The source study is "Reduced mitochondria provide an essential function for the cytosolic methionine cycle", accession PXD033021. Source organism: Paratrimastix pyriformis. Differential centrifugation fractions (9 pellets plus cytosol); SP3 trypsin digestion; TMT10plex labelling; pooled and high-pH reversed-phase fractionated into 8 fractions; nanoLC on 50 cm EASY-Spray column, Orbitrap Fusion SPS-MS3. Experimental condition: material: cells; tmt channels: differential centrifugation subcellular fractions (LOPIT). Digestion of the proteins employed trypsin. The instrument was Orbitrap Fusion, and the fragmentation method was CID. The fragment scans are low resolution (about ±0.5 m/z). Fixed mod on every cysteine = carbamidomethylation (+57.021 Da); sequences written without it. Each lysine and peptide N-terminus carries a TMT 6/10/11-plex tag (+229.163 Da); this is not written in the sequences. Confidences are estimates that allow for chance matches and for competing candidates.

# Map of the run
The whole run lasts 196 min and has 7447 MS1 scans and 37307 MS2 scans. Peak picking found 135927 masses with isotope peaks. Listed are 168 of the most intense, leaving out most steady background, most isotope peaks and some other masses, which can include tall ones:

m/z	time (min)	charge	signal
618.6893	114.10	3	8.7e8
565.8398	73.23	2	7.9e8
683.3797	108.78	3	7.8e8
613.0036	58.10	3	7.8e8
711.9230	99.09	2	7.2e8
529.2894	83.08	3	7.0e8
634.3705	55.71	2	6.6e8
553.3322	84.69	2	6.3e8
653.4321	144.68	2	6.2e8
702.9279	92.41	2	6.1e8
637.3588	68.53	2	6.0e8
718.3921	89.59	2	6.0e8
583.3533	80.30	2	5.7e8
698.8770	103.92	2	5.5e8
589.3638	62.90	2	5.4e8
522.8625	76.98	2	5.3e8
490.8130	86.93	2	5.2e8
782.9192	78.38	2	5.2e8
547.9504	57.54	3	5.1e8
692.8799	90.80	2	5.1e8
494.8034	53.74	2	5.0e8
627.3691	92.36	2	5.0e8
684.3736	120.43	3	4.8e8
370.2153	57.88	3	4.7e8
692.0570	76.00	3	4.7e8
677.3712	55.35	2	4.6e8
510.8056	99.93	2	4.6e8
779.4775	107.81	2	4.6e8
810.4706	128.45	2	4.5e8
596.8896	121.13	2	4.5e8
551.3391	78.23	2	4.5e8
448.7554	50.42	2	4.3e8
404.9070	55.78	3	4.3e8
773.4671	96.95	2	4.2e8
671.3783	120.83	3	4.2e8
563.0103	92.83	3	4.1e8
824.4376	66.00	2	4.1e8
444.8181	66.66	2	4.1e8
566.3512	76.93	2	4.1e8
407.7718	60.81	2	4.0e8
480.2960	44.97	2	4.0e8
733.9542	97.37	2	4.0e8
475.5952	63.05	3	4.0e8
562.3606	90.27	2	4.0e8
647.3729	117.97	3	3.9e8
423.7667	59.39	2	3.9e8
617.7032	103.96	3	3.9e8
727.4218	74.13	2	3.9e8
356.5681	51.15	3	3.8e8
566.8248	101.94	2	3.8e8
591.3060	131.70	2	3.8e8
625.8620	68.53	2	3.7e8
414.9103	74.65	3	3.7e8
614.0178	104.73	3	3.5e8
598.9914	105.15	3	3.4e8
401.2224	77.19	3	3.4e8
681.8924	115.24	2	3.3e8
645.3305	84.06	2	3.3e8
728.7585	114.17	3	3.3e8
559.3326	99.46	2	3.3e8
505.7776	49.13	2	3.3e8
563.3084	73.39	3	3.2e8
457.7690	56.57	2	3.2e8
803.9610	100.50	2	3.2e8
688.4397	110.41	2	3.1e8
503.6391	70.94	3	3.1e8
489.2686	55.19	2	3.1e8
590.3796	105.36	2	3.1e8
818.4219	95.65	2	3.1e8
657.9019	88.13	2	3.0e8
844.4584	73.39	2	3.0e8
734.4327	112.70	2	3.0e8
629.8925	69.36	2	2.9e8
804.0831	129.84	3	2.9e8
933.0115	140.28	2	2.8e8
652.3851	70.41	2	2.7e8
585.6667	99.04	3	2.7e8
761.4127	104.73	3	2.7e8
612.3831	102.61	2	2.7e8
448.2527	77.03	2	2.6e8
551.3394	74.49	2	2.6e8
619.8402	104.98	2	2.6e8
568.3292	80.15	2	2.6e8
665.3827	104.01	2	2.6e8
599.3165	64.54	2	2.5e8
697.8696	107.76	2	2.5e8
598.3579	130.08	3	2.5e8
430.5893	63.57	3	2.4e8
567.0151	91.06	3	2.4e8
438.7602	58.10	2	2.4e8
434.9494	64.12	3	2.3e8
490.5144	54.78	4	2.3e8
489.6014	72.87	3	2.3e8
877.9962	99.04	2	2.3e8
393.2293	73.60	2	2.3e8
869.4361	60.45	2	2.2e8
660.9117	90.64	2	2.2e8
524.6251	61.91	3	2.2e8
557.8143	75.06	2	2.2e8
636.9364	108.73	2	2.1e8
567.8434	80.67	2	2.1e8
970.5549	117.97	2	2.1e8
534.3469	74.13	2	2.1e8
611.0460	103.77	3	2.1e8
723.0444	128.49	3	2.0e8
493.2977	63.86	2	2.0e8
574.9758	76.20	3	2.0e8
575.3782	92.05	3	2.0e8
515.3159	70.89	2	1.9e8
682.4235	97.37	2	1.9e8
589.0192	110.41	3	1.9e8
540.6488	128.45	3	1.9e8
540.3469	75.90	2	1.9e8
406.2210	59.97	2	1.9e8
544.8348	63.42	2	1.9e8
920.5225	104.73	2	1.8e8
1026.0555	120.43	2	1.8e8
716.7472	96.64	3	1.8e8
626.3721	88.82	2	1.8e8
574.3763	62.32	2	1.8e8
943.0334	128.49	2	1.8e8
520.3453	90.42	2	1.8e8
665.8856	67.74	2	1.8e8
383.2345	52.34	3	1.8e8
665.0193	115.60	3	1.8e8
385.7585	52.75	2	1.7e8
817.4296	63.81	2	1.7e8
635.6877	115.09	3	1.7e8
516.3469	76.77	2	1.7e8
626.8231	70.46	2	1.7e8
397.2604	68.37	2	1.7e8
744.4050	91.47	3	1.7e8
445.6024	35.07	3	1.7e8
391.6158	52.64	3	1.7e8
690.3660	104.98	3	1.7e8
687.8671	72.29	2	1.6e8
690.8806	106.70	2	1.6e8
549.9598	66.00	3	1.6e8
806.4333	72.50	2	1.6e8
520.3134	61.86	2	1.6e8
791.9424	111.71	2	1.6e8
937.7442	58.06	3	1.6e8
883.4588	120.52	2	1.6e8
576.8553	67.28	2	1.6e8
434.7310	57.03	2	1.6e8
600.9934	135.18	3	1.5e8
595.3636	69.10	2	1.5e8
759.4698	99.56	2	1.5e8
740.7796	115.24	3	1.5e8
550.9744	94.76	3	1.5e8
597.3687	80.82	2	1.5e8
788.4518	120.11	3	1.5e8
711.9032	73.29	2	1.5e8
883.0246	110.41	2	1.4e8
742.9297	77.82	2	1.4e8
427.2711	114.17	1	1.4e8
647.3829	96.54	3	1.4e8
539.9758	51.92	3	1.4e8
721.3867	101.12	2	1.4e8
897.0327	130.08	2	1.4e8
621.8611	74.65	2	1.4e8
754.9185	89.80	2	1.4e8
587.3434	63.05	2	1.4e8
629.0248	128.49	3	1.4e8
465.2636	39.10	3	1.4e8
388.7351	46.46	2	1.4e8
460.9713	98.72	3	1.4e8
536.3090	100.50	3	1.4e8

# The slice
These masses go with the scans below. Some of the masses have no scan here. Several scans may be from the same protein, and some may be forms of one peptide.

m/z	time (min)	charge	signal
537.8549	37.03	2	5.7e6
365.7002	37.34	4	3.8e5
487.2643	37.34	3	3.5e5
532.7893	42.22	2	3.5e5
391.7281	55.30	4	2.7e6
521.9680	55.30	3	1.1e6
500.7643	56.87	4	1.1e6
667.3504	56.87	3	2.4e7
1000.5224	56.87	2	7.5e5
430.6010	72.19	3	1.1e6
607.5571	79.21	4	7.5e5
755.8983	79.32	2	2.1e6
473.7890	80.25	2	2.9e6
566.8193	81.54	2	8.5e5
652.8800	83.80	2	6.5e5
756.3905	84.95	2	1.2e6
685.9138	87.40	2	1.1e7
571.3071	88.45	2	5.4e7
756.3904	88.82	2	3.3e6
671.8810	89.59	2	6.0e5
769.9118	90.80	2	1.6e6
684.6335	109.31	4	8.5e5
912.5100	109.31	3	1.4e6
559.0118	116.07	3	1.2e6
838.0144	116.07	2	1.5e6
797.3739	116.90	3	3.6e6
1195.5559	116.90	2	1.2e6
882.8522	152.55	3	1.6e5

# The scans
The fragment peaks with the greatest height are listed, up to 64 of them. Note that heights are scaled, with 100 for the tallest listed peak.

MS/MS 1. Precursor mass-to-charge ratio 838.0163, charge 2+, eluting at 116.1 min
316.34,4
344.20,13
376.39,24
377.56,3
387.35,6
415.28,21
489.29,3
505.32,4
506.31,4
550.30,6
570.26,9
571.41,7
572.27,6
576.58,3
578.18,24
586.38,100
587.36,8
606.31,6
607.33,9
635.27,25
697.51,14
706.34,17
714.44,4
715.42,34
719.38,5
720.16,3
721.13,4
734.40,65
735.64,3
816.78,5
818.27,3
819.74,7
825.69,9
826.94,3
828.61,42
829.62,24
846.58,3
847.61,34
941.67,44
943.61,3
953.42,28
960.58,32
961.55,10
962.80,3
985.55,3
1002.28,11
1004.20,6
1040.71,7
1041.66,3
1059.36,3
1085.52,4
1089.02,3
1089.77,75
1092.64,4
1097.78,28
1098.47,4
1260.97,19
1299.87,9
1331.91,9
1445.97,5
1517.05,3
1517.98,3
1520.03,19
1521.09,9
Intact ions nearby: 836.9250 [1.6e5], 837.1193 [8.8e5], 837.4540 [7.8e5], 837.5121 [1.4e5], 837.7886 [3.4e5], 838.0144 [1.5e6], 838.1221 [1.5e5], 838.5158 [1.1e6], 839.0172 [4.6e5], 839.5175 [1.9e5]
Marked peaks: 376.39 [y1] | 489.29 [y2] | 586.38 [y3] | 715.42 [y4] | 828.61 [y5] | 941.67 [y6] | 1040.71 [y7] | 1097.78 [y8] | 1260.97 [y9] | 1331.91 [y10] | 344.20 [b1] | 415.28 [b2] | 578.18 [b3] | 635.27 [b4] | 734.40 [b5] | 847.61 [b6] | 960.58 [b7] | 1089.77 [b8] | 1299.87 [b10] | 697.51 [y4-H2O] | 943.61 [b7-NH3] | 316.34 [a1] | 387.35 [a2] | 550.30 [a3] | 607.33 [a4] | 377.56 [y1 13C] | 587.36 [y3 13C] | 829.62 [y5 13C] | 961.55 [b7 13C] | 1041.66 [y7 13C]
Suggested sequence: NAYGVIIEPLK
Probability: 99%
Lower-ranked matches: none close

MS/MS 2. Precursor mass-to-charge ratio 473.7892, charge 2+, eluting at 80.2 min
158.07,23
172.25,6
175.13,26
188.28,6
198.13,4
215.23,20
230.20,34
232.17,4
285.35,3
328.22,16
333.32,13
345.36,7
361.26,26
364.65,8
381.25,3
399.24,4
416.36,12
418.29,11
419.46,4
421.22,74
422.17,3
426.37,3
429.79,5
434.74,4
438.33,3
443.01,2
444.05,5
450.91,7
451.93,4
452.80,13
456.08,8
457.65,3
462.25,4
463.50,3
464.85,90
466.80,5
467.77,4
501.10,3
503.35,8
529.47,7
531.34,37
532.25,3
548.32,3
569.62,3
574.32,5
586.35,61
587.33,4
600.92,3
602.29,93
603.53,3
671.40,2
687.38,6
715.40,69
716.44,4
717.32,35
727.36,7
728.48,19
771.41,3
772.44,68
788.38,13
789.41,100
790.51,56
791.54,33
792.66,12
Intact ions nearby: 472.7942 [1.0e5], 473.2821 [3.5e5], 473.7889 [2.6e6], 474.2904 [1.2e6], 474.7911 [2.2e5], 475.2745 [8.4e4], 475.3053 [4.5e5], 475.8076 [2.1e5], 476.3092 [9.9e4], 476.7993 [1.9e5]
Marked peaks: no assignments
Suggested sequence: no peptide assigned

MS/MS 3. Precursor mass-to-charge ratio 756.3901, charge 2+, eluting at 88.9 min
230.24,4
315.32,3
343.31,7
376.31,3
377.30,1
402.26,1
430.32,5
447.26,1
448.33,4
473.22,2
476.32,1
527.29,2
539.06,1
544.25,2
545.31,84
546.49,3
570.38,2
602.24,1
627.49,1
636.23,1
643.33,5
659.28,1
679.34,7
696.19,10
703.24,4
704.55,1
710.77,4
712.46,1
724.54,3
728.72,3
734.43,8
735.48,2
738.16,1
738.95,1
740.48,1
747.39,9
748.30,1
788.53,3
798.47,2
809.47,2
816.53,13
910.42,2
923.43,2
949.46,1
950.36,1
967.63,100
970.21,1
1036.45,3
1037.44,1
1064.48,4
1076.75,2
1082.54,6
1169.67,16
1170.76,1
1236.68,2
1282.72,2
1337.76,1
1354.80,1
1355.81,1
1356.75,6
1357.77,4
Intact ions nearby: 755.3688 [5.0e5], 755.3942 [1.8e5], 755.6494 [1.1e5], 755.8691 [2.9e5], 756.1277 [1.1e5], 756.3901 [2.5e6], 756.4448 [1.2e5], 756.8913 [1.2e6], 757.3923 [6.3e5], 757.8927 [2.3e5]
Marked peaks: 696.19 [y5] | 967.63 [y8] | 1082.54 [y9] | 1169.67 [y10] | 343.31 [b1] | 430.32 [b2] | 545.31 [b3] | 816.53 [b6] | 1236.68 [b9] | 679.34 [y5-NH3] | 1064.48 [y9-H2O] | 527.29 [b3-H2O] | 798.47 [b6-H2O] | 315.32 [a1] | 788.53 [a6] | 747.39 [p-H2O++] | 546.49 [b3 13C] | 1170.76 [y10 13C]
Suggested sequence: LSN[Deamidated]GTIPYCTR
Probability: 99%
Lower-ranked matches: none close

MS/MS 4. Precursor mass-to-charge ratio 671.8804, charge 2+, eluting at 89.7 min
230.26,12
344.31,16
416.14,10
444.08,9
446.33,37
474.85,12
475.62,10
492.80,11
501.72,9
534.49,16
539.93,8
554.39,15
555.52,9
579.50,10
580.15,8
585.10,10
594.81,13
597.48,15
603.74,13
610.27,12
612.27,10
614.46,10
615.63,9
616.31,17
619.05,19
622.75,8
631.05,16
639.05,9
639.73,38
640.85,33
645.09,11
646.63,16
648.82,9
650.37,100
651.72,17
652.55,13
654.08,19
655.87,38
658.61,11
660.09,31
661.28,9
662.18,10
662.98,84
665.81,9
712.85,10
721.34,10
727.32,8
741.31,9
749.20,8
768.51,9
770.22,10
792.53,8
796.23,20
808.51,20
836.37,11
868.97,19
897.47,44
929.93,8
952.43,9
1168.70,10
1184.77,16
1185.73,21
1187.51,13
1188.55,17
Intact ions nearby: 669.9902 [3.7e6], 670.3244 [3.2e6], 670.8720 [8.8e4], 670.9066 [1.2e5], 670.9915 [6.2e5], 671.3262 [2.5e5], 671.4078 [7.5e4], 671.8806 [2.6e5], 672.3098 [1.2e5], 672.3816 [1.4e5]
Marked peaks: 446.33 [y4] | 344.31 [b2] | 554.39 [b4] | 768.51 [b6] | 897.47 [b7] | 1168.70 [b10] | 662.98 [p-H2O++]
Suggested sequence: GGPLDVEGTLR
Probability: 60%
Lower-ranked matches: none close

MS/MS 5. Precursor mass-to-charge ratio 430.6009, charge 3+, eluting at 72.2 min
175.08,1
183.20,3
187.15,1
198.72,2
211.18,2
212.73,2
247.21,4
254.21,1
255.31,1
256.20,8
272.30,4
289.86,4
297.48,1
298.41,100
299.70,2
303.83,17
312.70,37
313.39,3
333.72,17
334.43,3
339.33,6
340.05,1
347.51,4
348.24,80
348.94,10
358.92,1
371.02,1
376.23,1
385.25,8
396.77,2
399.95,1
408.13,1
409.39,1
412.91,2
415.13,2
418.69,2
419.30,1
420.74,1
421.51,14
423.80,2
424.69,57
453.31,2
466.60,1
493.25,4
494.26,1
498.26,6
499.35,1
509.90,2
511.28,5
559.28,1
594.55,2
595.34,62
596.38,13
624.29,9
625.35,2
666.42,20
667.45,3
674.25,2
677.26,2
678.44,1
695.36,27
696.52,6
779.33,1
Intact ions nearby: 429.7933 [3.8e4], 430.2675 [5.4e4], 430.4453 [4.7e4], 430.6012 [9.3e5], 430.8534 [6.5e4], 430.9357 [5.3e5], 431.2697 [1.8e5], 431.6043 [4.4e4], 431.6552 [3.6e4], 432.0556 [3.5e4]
Marked peaks: 272.30 [y2] | 385.25 [y3] | 498.26 [y4] | 595.34 [y5] | 298.41 [y5++] | 666.42 [y6] | 333.72 [y6++] | 511.28 [b3] | 256.20 [b3++] | 624.29 [b4] | 312.70 [b4++] | 695.36 [b5] | 348.24 [b5++] | 453.31 [b7++] | 303.83 [b4-H2O++] | 339.33 [b5-H2O++] | 424.69 [p-H2O+++] | 499.35 [y4 13C] | 625.35 [b4 13C] | 667.45 [y6 13C] | 696.52 [b5 13C]
Suggested sequence: GHSLAPLLPR
Probability: 99%
Lower-ranked matches: none close

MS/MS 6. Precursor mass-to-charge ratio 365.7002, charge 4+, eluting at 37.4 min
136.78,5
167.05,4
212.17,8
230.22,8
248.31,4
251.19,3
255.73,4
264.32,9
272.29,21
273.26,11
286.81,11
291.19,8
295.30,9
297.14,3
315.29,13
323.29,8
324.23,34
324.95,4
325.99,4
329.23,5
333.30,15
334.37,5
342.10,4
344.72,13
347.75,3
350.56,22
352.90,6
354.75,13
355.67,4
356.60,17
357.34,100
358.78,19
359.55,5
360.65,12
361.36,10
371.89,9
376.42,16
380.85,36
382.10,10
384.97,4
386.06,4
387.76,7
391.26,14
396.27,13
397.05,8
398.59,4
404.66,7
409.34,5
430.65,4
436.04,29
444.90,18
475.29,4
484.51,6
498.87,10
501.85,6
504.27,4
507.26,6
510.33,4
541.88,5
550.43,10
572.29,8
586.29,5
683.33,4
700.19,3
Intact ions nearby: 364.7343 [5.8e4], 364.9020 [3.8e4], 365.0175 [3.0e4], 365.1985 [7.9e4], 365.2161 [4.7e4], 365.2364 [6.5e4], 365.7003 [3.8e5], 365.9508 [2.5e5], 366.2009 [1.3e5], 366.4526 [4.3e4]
Marked peaks: 272.29 [y2] | 409.34 [y3] | 510.33 [y4] | 324.23 [y5++] | 380.85 [y6++] | 444.90 [y7++] | 501.85 [y8++] | 550.43 [y9++] | 572.29 [b3] | 315.29 [y5-H2O++] | 371.89 [y6-H2O++] | 333.30 [a1]
Suggested sequence: MPNQLHTHPR
Probability: 99%
Lower-ranked matches: none close

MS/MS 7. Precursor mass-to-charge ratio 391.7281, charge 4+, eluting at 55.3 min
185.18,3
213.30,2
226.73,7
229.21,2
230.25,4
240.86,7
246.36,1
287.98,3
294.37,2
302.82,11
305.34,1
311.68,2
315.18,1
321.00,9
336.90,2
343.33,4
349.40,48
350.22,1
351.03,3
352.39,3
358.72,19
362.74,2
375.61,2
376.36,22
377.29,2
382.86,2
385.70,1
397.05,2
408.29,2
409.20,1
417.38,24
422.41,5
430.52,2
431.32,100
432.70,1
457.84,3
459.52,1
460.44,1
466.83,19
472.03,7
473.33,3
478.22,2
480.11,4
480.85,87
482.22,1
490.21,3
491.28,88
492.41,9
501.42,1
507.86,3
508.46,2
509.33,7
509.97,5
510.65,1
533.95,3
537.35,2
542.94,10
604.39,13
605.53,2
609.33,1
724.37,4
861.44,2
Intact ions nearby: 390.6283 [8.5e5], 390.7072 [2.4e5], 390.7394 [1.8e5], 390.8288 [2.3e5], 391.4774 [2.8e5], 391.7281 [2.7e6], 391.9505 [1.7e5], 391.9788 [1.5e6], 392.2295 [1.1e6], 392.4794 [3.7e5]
Marked peaks: 376.36 [y1] | 491.28 [y2] | 604.39 [y3] | 302.82 [y3++] | 352.39 [y4++] | 542.94 [y7++] | 724.37 [b4] | 362.74 [b4++] | 861.44 [b5] | 431.32 [b5++] | 480.85 [b6++] | 321.00 [b6+++] | 358.72 [b7+++] | 473.33 [y2-H2O] | 377.29 [y1 13C] | 492.41 [y2 13C] | 605.53 [y3 13C]
Suggested sequence: LHEDHVIDK
Probability: 99%
Lower-ranked matches: none close

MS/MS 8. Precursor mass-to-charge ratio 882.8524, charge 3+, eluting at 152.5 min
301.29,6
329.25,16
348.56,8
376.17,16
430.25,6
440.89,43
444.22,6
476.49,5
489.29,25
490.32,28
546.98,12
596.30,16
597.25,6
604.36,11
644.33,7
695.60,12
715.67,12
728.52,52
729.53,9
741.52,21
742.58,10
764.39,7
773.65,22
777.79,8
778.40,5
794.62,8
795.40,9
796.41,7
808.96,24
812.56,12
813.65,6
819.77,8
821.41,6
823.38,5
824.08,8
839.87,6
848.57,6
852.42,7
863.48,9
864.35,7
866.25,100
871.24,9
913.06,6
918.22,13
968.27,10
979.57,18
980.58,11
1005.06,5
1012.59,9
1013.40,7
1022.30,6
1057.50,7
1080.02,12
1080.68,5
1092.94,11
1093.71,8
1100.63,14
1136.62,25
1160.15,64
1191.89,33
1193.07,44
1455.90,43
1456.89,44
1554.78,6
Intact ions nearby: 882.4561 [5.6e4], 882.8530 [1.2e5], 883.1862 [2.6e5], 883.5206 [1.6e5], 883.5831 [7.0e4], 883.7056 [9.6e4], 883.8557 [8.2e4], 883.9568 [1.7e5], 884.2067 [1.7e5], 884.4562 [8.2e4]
Marked peaks: 376.17 [y1] | 489.29 [y2] | 604.36 [y3] | 741.52 [y4] | 812.56 [y5] | 1012.59 [y7] | 644.33 [y9++] | 1455.90 [y11] | 728.52 [y11++] | 1554.78 [y12] | 777.79 [y12++] | 1160.15 [y20++] | 773.65 [y20+++] | 329.25 [b1] | 695.60 [b5] | 348.56 [b5++] | 823.38 [b6] | 440.89 [b7++] | 979.57 [b8] | 490.32 [b8++] | 1092.94 [b9] | 546.98 [b9++] | 1191.89 [b10] | 918.22 [b16++] | 1022.30 [b18++] | 1080.02 [b19++] | 1136.62 [b20++] | 794.62 [y5-H2O] | 863.48 [b7-NH3] | 808.96 [b14-H2O++] | 301.29 [a1] | 596.30 [b4 or b10++] | 742.58 [y4 13C] | 813.65 [y5 13C] | 980.58 [b8 13C] | 1013.40 [y7 13C] | 1456.89 [y11 13C]
Suggested sequence: VPGLVQGVLVPAFQEAAHDIK
Probability: 99%
Lower-ranked matches: none close

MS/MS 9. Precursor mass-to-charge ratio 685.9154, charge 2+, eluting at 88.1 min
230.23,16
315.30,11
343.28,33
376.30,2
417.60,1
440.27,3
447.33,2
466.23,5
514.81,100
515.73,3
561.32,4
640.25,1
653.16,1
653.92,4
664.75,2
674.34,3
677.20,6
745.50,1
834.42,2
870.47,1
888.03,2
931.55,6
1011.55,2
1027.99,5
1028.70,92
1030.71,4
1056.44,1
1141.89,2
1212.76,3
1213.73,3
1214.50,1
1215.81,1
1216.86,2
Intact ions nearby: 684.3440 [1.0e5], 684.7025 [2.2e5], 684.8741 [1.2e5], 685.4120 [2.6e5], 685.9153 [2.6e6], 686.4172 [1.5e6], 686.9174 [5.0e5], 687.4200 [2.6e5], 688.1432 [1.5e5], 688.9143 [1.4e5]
Marked peaks: 376.30 [y1] | 447.33 [y2] | 561.32 [y3] | 674.34 [y4] | 834.42 [y5] | 931.55 [y6] | 466.23 [y6++] | 1028.70 [y7] | 514.81 [y7++] | 343.28 [b1] | 440.27 [b2] | 315.30 [a1]
Suggested sequence: LPPCINAK
Probability: 99%
Lower-ranked matches: none close

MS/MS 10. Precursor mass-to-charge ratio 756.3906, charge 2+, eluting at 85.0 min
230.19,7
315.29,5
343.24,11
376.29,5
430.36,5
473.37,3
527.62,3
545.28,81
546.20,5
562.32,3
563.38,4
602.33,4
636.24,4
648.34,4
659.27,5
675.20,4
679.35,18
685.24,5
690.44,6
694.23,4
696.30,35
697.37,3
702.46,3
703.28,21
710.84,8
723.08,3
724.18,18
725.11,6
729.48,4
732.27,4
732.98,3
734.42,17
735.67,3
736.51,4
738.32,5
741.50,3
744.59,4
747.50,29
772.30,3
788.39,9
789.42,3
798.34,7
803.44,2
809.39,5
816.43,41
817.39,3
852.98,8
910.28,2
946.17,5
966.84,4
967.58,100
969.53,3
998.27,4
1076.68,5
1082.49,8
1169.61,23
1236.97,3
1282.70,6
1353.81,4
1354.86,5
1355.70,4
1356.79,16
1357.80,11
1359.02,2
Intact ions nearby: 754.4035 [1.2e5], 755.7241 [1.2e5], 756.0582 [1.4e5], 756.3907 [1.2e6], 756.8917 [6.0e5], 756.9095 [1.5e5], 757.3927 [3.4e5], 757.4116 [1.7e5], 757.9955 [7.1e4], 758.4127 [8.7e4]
Same precursor as scan 3, but 4 min earlier. The peaks in common include that scan's b1, b2, b3, b6, y5, y8, y9 and y10.
Marked peaks: 696.30 [y5] | 809.39 [y6] | 967.58 [y8] | 1082.49 [y9] | 1169.61 [y10] | 343.24 [b1] | 430.36 [b2] | 545.28 [b3] | 602.33 [b4] | 703.28 [b5] | 816.43 [b6] | 1076.68 [b8] | 679.35 [y5-NH3] | 315.29 [a1] | 788.39 [a6] | 747.50 [p-H2O++] | 546.20 [b3 13C] | 697.37 [y5 13C] | 817.39 [b6 13C]
Suggested sequence: LSN[Deamidated]GTIPYCTR
Probability: 99%
Lower-ranked matches: none close

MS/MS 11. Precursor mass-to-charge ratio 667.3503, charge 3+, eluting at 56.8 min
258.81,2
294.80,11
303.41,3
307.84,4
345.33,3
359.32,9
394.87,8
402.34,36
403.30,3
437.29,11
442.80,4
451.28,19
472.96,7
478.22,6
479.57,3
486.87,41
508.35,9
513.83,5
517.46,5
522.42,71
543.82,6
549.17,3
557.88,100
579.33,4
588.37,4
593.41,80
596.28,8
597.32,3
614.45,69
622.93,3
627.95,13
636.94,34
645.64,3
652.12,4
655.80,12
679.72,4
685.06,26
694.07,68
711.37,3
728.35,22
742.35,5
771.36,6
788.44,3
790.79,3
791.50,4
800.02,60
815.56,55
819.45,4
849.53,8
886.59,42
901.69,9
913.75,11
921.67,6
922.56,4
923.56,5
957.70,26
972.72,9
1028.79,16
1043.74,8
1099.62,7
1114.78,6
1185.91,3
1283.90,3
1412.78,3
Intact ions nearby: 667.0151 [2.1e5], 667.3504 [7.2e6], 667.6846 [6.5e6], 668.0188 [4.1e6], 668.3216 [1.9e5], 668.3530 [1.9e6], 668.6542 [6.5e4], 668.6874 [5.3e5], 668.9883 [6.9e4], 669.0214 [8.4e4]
Marked peaks: 303.41 [y2] | 402.34 [y3] | 517.46 [y4] | 614.45 [y5] | 307.84 [y5++] | 728.35 [y6] | 815.56 [y7] | 886.59 [y8] | 957.70 [y9] | 479.57 [y9++] | 1028.79 [y10] | 1099.62 [y11] | 1283.90 [y13] | 1412.78 [y14] | 588.37 [b3] | 294.80 [b3++] | 359.32 [b4++] | 788.44 [b5] | 394.87 [b5++] | 901.69 [b6] | 451.28 [b6++] | 972.72 [b7] | 486.87 [b7++] | 1043.74 [b8] | 522.42 [b8++] | 1114.78 [b9] | 557.88 [b9++] | 1185.91 [b10] | 593.41 [b10++] | 636.94 [b11++] | 694.07 [b12++] | 800.02 [b14++] | 849.53 [b15++] | 913.75 [b16++] | 627.95 [b11-H2O++] | 685.06 [b12-H2O++] | 403.30 [y3 13C]
Suggested sequence: SRDEAIAAAASNPDVQR
Probability: 99%
Lower-ranked matches: none close

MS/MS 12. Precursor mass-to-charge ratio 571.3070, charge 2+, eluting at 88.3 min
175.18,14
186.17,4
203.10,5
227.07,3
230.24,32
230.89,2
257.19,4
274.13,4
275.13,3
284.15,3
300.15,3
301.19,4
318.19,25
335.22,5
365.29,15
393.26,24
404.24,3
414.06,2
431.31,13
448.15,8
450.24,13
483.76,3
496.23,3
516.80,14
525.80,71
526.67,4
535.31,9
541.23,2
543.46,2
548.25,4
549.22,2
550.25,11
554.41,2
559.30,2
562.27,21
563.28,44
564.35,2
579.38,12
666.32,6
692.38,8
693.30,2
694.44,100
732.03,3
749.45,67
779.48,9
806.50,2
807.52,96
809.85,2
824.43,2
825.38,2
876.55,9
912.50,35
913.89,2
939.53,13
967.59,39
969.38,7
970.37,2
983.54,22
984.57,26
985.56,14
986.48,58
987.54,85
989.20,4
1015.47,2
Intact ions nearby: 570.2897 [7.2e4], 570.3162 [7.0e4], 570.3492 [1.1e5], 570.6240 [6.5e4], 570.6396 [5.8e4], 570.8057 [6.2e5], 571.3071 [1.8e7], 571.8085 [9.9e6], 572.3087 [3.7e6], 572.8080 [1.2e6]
Marked peaks: 175.18 [y1] | 335.22 [y2] | 448.15 [y3] | 579.38 [y4] | 692.38 [y5] | 749.45 [y6] | 393.26 [b1] | 450.24 [b2] | 694.44 [b4] | 807.52 [b5] | 967.59 [b6] | 318.19 [y2-NH3] | 431.31 [y3-NH3] | 365.29 [a1] | 535.31 [a3] | 779.48 [a5] | 939.53 [a6] | 693.30 [y5 13C]
Suggested sequence: YGLMLCR
Probability: 99%
Lower-ranked matches: none close

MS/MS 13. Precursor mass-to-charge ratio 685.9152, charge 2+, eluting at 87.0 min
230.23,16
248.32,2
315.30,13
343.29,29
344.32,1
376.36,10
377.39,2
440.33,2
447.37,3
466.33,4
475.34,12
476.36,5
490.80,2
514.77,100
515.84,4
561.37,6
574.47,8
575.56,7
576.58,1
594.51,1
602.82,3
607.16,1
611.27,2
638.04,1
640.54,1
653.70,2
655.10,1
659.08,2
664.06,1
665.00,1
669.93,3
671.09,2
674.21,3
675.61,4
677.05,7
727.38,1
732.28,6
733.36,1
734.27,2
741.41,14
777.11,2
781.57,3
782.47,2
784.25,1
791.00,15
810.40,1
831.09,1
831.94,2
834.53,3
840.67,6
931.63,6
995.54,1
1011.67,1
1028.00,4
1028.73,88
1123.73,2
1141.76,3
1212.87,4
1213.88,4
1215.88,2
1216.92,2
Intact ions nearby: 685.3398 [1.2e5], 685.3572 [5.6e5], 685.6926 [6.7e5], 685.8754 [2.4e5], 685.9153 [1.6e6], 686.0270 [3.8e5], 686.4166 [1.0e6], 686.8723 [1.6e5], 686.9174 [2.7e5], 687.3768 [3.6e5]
Same precursor as scan 9. The peaks in common include scan 9's y1, y2, y3, y5, y6, y6++, y7 and y7++.
Marked peaks: 376.36 [y1] | 447.37 [y2] | 561.37 [y3] | 834.53 [y5] | 931.63 [y6] | 466.33 [y6++] | 1028.73 [y7] | 514.77 [y7++] | 343.29 [b1] | 315.30 [a1] | 677.05 [p-H2O++] | 377.39 [y1 13C]
Suggested sequence: LPPCINAK
Probability: 99%
Lower-ranked matches: none close

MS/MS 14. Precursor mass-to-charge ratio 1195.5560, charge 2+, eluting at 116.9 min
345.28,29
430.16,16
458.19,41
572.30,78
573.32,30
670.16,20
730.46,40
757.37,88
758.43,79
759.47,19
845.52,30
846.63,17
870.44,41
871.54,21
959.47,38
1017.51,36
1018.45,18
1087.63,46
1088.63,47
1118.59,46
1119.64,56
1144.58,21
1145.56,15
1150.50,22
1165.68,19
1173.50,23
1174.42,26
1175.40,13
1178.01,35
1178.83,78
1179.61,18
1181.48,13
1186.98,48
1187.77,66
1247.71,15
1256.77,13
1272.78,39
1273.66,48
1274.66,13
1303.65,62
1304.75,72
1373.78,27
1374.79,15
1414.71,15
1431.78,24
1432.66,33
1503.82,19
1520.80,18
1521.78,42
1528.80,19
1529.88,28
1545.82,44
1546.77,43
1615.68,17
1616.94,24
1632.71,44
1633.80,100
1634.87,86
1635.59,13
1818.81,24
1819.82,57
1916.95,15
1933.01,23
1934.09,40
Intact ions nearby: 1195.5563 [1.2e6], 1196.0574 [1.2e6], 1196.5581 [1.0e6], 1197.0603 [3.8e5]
Marked peaks: 670.16 [y5] | 757.37 [y6] | 870.44 [y7] | 1017.51 [y8] | 1118.59 [y9] | 1303.65 [y11] | 1431.78 [y12] | 1545.82 [y13] | 1632.71 [y14] | 1818.81 [y15] | 1933.01 [y16] | 345.28 [b1] | 572.30 [b3] | 845.52 [b5] | 959.47 [b6] | 1087.63 [b7] | 1144.58 [b8] | 1272.78 [b9] | 1373.78 [b10] | 1520.80 [b11] | 1633.80 [b12] | 1414.71 [y12-NH3] | 1528.80 [y13-NH3] | 1503.82 [b11-NH3] | 1616.94 [b12-NH3] | 730.46 [a4] | 1186.98 [p-H2O++] | 573.32 [b3 13C] | 846.63 [b5 13C] | 871.54 [y7 13C] | 1018.45 [y8 13C] | 1145.56 [b8 13C] | 1374.79 [b10 13C] | 1546.77 [y13 13C] | 1634.87 [b12 13C]
Suggested sequence: DINWSNQGQTFLSCGYDR
Probability: 99%
Lower-ranked matches: none close

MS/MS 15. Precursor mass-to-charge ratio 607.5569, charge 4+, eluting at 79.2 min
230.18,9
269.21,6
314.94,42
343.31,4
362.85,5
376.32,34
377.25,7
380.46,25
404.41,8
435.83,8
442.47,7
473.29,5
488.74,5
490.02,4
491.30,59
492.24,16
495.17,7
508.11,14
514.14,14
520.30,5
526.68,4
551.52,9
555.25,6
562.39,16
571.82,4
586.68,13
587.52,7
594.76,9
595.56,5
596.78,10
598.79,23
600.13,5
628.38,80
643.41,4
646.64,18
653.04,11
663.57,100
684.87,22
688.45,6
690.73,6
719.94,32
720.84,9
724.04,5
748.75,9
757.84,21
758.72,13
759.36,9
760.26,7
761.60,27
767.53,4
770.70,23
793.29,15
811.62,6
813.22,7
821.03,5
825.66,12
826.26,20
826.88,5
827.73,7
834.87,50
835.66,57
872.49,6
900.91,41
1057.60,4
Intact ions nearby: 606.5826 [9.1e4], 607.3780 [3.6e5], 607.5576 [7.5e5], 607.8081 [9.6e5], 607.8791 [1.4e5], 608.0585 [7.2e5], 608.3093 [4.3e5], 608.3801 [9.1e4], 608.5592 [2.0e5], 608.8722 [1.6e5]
Marked peaks: 376.32 [y1] | 491.30 [y2] | 628.38 [y3] | 314.94 [y3++] | 759.36 [y4] | 380.46 [y4++] | 653.04 [y9++] | 688.45 [y10++] | 724.04 [y11++] | 767.53 [y12++] | 404.41 [b4++] | 562.39 [b8++] | 663.57 [b10++] | 719.94 [b11++] | 770.70 [b12++] | 834.87 [b13++] | 900.91 [b14++] | 646.64 [b15+++] | 684.87 [b16+++] | 473.29 [y2-H2O] | 761.60 [b12-H2O++] | 826.26 [b13-H2O++ or b13-NH3++] | 377.25 [y1 13C] | 492.24 [y2 13C]
Suggested sequence: YREESSAAMAITEMHDK
Probability: 99%
Lower-ranked matches: none close

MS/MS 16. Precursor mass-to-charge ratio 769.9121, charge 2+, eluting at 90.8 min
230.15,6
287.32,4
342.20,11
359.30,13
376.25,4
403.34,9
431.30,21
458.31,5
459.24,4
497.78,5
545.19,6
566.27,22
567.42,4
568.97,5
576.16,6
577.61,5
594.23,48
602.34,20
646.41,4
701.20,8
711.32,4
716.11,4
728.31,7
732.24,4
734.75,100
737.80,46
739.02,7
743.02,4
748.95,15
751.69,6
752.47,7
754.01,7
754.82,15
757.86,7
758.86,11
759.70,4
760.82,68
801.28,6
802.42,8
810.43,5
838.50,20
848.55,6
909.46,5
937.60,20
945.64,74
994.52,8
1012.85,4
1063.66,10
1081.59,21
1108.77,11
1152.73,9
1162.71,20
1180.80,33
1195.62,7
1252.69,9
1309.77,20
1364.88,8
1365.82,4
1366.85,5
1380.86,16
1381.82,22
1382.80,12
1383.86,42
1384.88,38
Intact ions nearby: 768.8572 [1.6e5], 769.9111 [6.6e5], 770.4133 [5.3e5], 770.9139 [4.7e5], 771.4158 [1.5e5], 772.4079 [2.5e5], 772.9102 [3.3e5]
Marked peaks: 359.30 [y3] | 458.31 [y4] | 602.34 [y6] | 848.55 [y8] | 945.64 [y9] | 1108.77 [y10] | 1195.62 [y11] | 1252.69 [y12] | 287.32 [b1] | 431.30 [b3] | 594.23 [b4] | 838.50 [b6] | 937.60 [b7] | 994.52 [b8] | 1081.59 [b9] | 1180.80 [b10] | 1364.88 [b12] | 342.20 [y3-NH3] | 1063.66 [b9-H2O] | 1162.71 [b10-H2O] | 403.34 [a3] | 566.27 [a4] | 810.43 [a6] | 1152.73 [a10] | 760.82 [p-H2O++] | 1365.82 [b12 13C]
Suggested sequence: GGSYPFVGSVPSR
Probability: 99%
Lower-ranked matches: none close

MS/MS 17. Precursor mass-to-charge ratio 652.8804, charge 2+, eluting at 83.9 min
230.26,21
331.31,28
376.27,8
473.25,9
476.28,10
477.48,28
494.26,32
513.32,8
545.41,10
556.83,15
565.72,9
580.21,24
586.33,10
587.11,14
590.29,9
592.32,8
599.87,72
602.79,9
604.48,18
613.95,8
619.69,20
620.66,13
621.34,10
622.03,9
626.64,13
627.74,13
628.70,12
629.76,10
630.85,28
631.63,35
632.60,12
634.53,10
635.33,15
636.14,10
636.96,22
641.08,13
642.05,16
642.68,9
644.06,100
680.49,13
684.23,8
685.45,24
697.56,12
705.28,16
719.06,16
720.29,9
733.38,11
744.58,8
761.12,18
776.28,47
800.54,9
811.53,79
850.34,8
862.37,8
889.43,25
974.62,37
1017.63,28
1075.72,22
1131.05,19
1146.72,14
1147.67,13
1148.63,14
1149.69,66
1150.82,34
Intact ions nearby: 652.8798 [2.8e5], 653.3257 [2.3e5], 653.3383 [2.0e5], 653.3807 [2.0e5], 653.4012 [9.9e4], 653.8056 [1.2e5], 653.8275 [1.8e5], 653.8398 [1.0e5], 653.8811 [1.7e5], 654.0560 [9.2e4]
Marked peaks: 811.53 [y7] | 974.62 [y8] | 331.31 [b1] | 494.26 [b2] | 705.28 [b4] | 776.28 [b5] | 889.43 [b6] | 1017.63 [b7] | 476.28 [b2-H2O] | 644.06 [p-H2O++]
Suggested sequence: TYPNALQLR
Probability: 90%
Lower-ranked matches: none close

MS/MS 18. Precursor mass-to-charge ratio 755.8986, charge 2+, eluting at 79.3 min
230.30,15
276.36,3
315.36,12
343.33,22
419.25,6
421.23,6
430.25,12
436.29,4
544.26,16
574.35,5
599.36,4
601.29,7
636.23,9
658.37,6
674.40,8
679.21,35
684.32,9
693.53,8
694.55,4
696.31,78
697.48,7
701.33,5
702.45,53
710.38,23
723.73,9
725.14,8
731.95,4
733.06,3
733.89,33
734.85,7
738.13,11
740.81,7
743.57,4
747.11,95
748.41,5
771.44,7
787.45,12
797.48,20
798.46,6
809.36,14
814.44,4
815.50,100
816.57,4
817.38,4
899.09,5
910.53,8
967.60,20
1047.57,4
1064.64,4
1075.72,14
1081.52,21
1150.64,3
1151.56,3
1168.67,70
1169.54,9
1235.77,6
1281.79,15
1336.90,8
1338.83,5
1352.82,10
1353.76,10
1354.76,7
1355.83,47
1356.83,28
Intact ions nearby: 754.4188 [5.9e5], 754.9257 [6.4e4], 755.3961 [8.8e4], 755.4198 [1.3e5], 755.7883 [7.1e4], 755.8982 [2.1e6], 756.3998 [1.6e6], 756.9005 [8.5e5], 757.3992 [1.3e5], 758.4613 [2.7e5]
Relative to scan 3, this peptide measures about 0.98 Da lighter. The peaks in common include that scan's b1, b2, y5 and y8.
Marked peaks: 276.36 [y2] | 436.29 [y3] | 599.36 [y4] | 696.31 [y5] | 809.36 [y6] | 910.53 [y7] | 967.60 [y8] | 1081.52 [y9] | 1168.67 [y10] | 343.33 [b1] | 430.25 [b2] | 544.26 [b3] | 601.29 [b4] | 702.45 [b5] | 815.50 [b6] | 1075.72 [b8] | 1235.77 [b9] | 1336.90 [b10] | 419.25 [y3-NH3] | 679.21 [y5-NH3] | 1064.64 [y9-NH3] | 1150.64 [y10-H2O] | 684.32 [b5-H2O] | 797.48 [b6-H2O] | 315.36 [a1] | 674.40 [a5] | 787.45 [a6] | 1047.57 [a8] | 747.11 [p-H2O++] | 697.48 [y5 13C] | 816.57 [b6 13C] | 1169.54 [y10 13C]
Suggested sequence: LSNGTIPYCTR
Probability: 99%
Lower-ranked matches: none close

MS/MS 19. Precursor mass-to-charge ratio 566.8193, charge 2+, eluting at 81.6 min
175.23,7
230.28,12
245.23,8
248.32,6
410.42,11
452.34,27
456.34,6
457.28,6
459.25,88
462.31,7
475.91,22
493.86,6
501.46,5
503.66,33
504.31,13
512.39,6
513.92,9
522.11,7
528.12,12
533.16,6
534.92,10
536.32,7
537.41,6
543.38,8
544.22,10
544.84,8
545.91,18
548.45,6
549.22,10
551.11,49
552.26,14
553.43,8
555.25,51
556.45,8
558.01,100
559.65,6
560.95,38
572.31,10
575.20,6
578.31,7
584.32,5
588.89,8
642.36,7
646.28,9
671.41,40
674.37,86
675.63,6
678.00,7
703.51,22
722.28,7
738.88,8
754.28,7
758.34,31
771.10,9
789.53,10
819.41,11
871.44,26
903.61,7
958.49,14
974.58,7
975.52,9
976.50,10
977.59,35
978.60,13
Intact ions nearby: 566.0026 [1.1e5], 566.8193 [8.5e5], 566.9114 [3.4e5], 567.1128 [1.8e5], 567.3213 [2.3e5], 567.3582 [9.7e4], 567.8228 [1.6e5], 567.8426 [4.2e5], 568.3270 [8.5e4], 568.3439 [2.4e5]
Marked peaks: 175.23 [y1] | 674.37 [y5] | 789.53 [y6] | 459.25 [b2] | 572.31 [b3] | 758.34 [b4] | 871.44 [b5] | 958.49 [b6] | 543.38 [y4-H2O] | 555.25 [b3-NH3] | 544.22 [a3 or y4-NH3] | 558.01 [p-H2O++]
Suggested sequence: NDIWISR
Probability: 99%
Lower-ranked matches: none close

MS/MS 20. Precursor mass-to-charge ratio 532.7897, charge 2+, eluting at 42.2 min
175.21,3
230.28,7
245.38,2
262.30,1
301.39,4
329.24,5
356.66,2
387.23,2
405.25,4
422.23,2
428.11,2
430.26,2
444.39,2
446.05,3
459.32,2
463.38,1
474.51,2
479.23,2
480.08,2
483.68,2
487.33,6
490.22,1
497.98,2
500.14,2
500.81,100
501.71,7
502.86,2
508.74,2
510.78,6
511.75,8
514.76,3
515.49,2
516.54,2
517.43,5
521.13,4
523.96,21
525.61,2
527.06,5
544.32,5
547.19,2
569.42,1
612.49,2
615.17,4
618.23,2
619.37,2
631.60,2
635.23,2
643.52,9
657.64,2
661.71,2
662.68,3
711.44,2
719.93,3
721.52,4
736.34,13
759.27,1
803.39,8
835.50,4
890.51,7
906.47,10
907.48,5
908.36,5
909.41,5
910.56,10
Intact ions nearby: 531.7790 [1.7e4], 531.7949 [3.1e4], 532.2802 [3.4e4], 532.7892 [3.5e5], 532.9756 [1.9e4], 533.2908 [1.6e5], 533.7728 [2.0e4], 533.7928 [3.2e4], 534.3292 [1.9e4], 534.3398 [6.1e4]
Marked peaks: 175.21 [y1] | 736.34 [y6] | 329.24 [b1] | 430.26 [b2] | 544.32 [b3] | 643.52 [b4] | 803.39 [b5] | 890.51 [b6] | 523.96 [p-H2O++]
Suggested sequence: VTNVCSR
Probability: 99%
Lower-ranked matches: none close

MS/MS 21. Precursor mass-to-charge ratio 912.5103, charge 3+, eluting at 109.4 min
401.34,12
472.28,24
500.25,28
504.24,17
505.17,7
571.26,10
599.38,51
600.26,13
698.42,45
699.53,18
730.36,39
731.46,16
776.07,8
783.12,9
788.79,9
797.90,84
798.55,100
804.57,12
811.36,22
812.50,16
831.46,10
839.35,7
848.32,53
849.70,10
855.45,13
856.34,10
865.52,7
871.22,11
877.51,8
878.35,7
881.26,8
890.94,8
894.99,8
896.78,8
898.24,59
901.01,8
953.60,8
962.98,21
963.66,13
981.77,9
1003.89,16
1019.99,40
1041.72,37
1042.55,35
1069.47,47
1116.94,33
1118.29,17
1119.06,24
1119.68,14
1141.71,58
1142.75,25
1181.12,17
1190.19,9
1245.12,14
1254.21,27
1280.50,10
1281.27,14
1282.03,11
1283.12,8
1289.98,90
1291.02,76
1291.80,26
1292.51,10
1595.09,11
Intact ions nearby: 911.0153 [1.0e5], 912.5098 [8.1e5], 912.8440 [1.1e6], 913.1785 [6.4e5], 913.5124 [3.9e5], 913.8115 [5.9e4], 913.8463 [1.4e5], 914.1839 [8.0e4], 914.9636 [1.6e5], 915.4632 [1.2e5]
Marked peaks: 504.24 [y2] | 730.36 [y4] | 831.46 [y5] | 1041.72 [y7] | 1595.09 [y11] | 797.90 [y11++] | 855.45 [y12++] | 962.98 [y14++] | 1019.99 [y15++] | 1069.47 [y16++] | 1119.06 [y17++] | 401.34 [b2] | 500.25 [b3] | 599.38 [b4] | 698.42 [b5] | 1141.71 [b9] | 848.32 [b13++] | 896.78 [b14++] | 1003.89 [b16++] | 1116.94 [b18++] | 1181.12 [b19++] | 472.28 [a3] | 505.17 [y2 13C] | 600.26 [b4 13C] | 699.53 [b5 13C] | 731.46 [y4 13C] | 1142.75 [b9 13C]
Suggested sequence: GNVVVISQDSFYRPLTPEQK
Probability: 99%
Lower-ranked matches: none close

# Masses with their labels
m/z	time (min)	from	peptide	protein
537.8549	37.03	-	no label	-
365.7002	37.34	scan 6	MPNQLHTHPR	Importin subunit alpha-2 (A0ABQ8UQL1)
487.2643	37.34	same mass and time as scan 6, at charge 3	MPNQLHTHPR	Importin subunit alpha-2 (A0ABQ8UQL1)
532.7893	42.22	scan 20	VTNVCSR	Uncharacterized protein (A0ABQ8UA02)
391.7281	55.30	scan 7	LHEDHVIDK	Uridine kinase (A0ABQ8UTL6)
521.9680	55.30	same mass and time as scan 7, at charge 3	LHEDHVIDK	Uridine kinase (A0ABQ8UTL6)
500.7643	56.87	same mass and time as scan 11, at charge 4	SRDEAIAAAASNPDVQR	Uncharacterized protein (A0ABQ8UA02)
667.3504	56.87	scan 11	SRDEAIAAAASNPDVQR	Uncharacterized protein (A0ABQ8UA02)
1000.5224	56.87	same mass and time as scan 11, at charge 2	SRDEAIAAAASNPDVQR	Uncharacterized protein (A0ABQ8UA02)
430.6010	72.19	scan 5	GHSLAPLLPR	Ribonuclease P/MRP protein subunit RPP20 (A0ABQ8UTW7)
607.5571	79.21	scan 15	YREESSAAMAITEMHDK	RRM domain-containing protein (A0ABQ8V008)
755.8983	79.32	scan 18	LSNGTIPYCTR	Pre-mRNA-processing factor 17 (A0ABQ8U971)
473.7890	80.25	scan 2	no label	-
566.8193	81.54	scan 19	NDIWISR	Ribonuclease P/MRP protein subunit RPP20 (A0ABQ8UTW7)
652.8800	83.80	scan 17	TYPNALQLR	Ribonuclease P/MRP protein subunit RPP20 (A0ABQ8UTW7)
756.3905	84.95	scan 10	LSN[Deamidated]GTIPYCTR	Pre-mRNA-processing factor 17 (A0ABQ8U971)
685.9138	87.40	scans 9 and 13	LPPCINAK	Uncharacterized protein (A0ABQ8UA02)
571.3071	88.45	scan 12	YGLMLCR	Importin subunit alpha-2 (A0ABQ8UQL1)
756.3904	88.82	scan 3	LSN[Deamidated]GTIPYCTR	Pre-mRNA-processing factor 17 (A0ABQ8U971)
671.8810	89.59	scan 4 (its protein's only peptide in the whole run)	GGPLDVEGTLR (uncertain)	Separase (A0ABQ8UWF0), if the peptide is right (rests on one peptide)
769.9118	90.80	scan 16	GGSYPFVGSVPSR	RRM domain-containing protein (A0ABQ8V008)
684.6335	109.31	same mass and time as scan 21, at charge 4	GNVVVISQDSFYRPLTPEQK	Uridine kinase (A0ABQ8UTL6)
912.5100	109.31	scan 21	GNVVVISQDSFYRPLTPEQK	Uridine kinase (A0ABQ8UTL6)
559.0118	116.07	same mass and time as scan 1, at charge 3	NAYGVIIEPLK	Pre-mRNA-processing factor 17 (A0ABQ8U971)
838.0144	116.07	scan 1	NAYGVIIEPLK	Pre-mRNA-processing factor 17 (A0ABQ8U971)
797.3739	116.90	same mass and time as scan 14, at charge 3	DINWSNQGQTFLSCGYDR	Pre-mRNA-processing factor 17 (A0ABQ8U971)
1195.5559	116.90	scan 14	DINWSNQGQTFLSCGYDR	Pre-mRNA-processing factor 17 (A0ABQ8U971)
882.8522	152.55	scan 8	VPGLVQGVLVPAFQEAAHDIK	Importin subunit alpha-2 (A0ABQ8UQL1)

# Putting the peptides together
- Scans 1, 3, 10, 14 and 18: 3 peptides of Pre-mRNA-processing factor 17 (PAPYR_11508, A0ABQ8U971). These scans cover residues 170-180, 426-443 and 459-469 of its 666 residues.
- Scans 5, 17 and 19: 3 peptides of Ribonuclease P/MRP protein subunit RPP20 (PAPYR_3059, A0ABQ8UTW7). These scans cover residues 57-73 and 108-116 of its 159 residues.
- Scans 6, 8 and 12: 3 peptides of Importin subunit alpha-2 (PAPYR_2964, A0ABQ8UQL1). These scans cover residues 1-10, 32-38 and 358-378 of its 534 residues.
- Scans 7 and 21: 2 peptides of Uridine kinase (PAPYR_1120, A0ABQ8UTL6). These scans cover residues 71-99 of its 301 residues.
- Scans 9, 11, 13 and 20: 3 peptides of Uncharacterized protein (PAPYR_11832, A0ABQ8UA02). These scans cover residues 33-40, 45-51 and 272-288 of its 329 residues.
- Scans 15 and 16: 2 peptides of RRM domain-containing protein (PAPYR_442, A0ABQ8V008). These scans cover residues 78-94 and 179-191 of its 275 residues.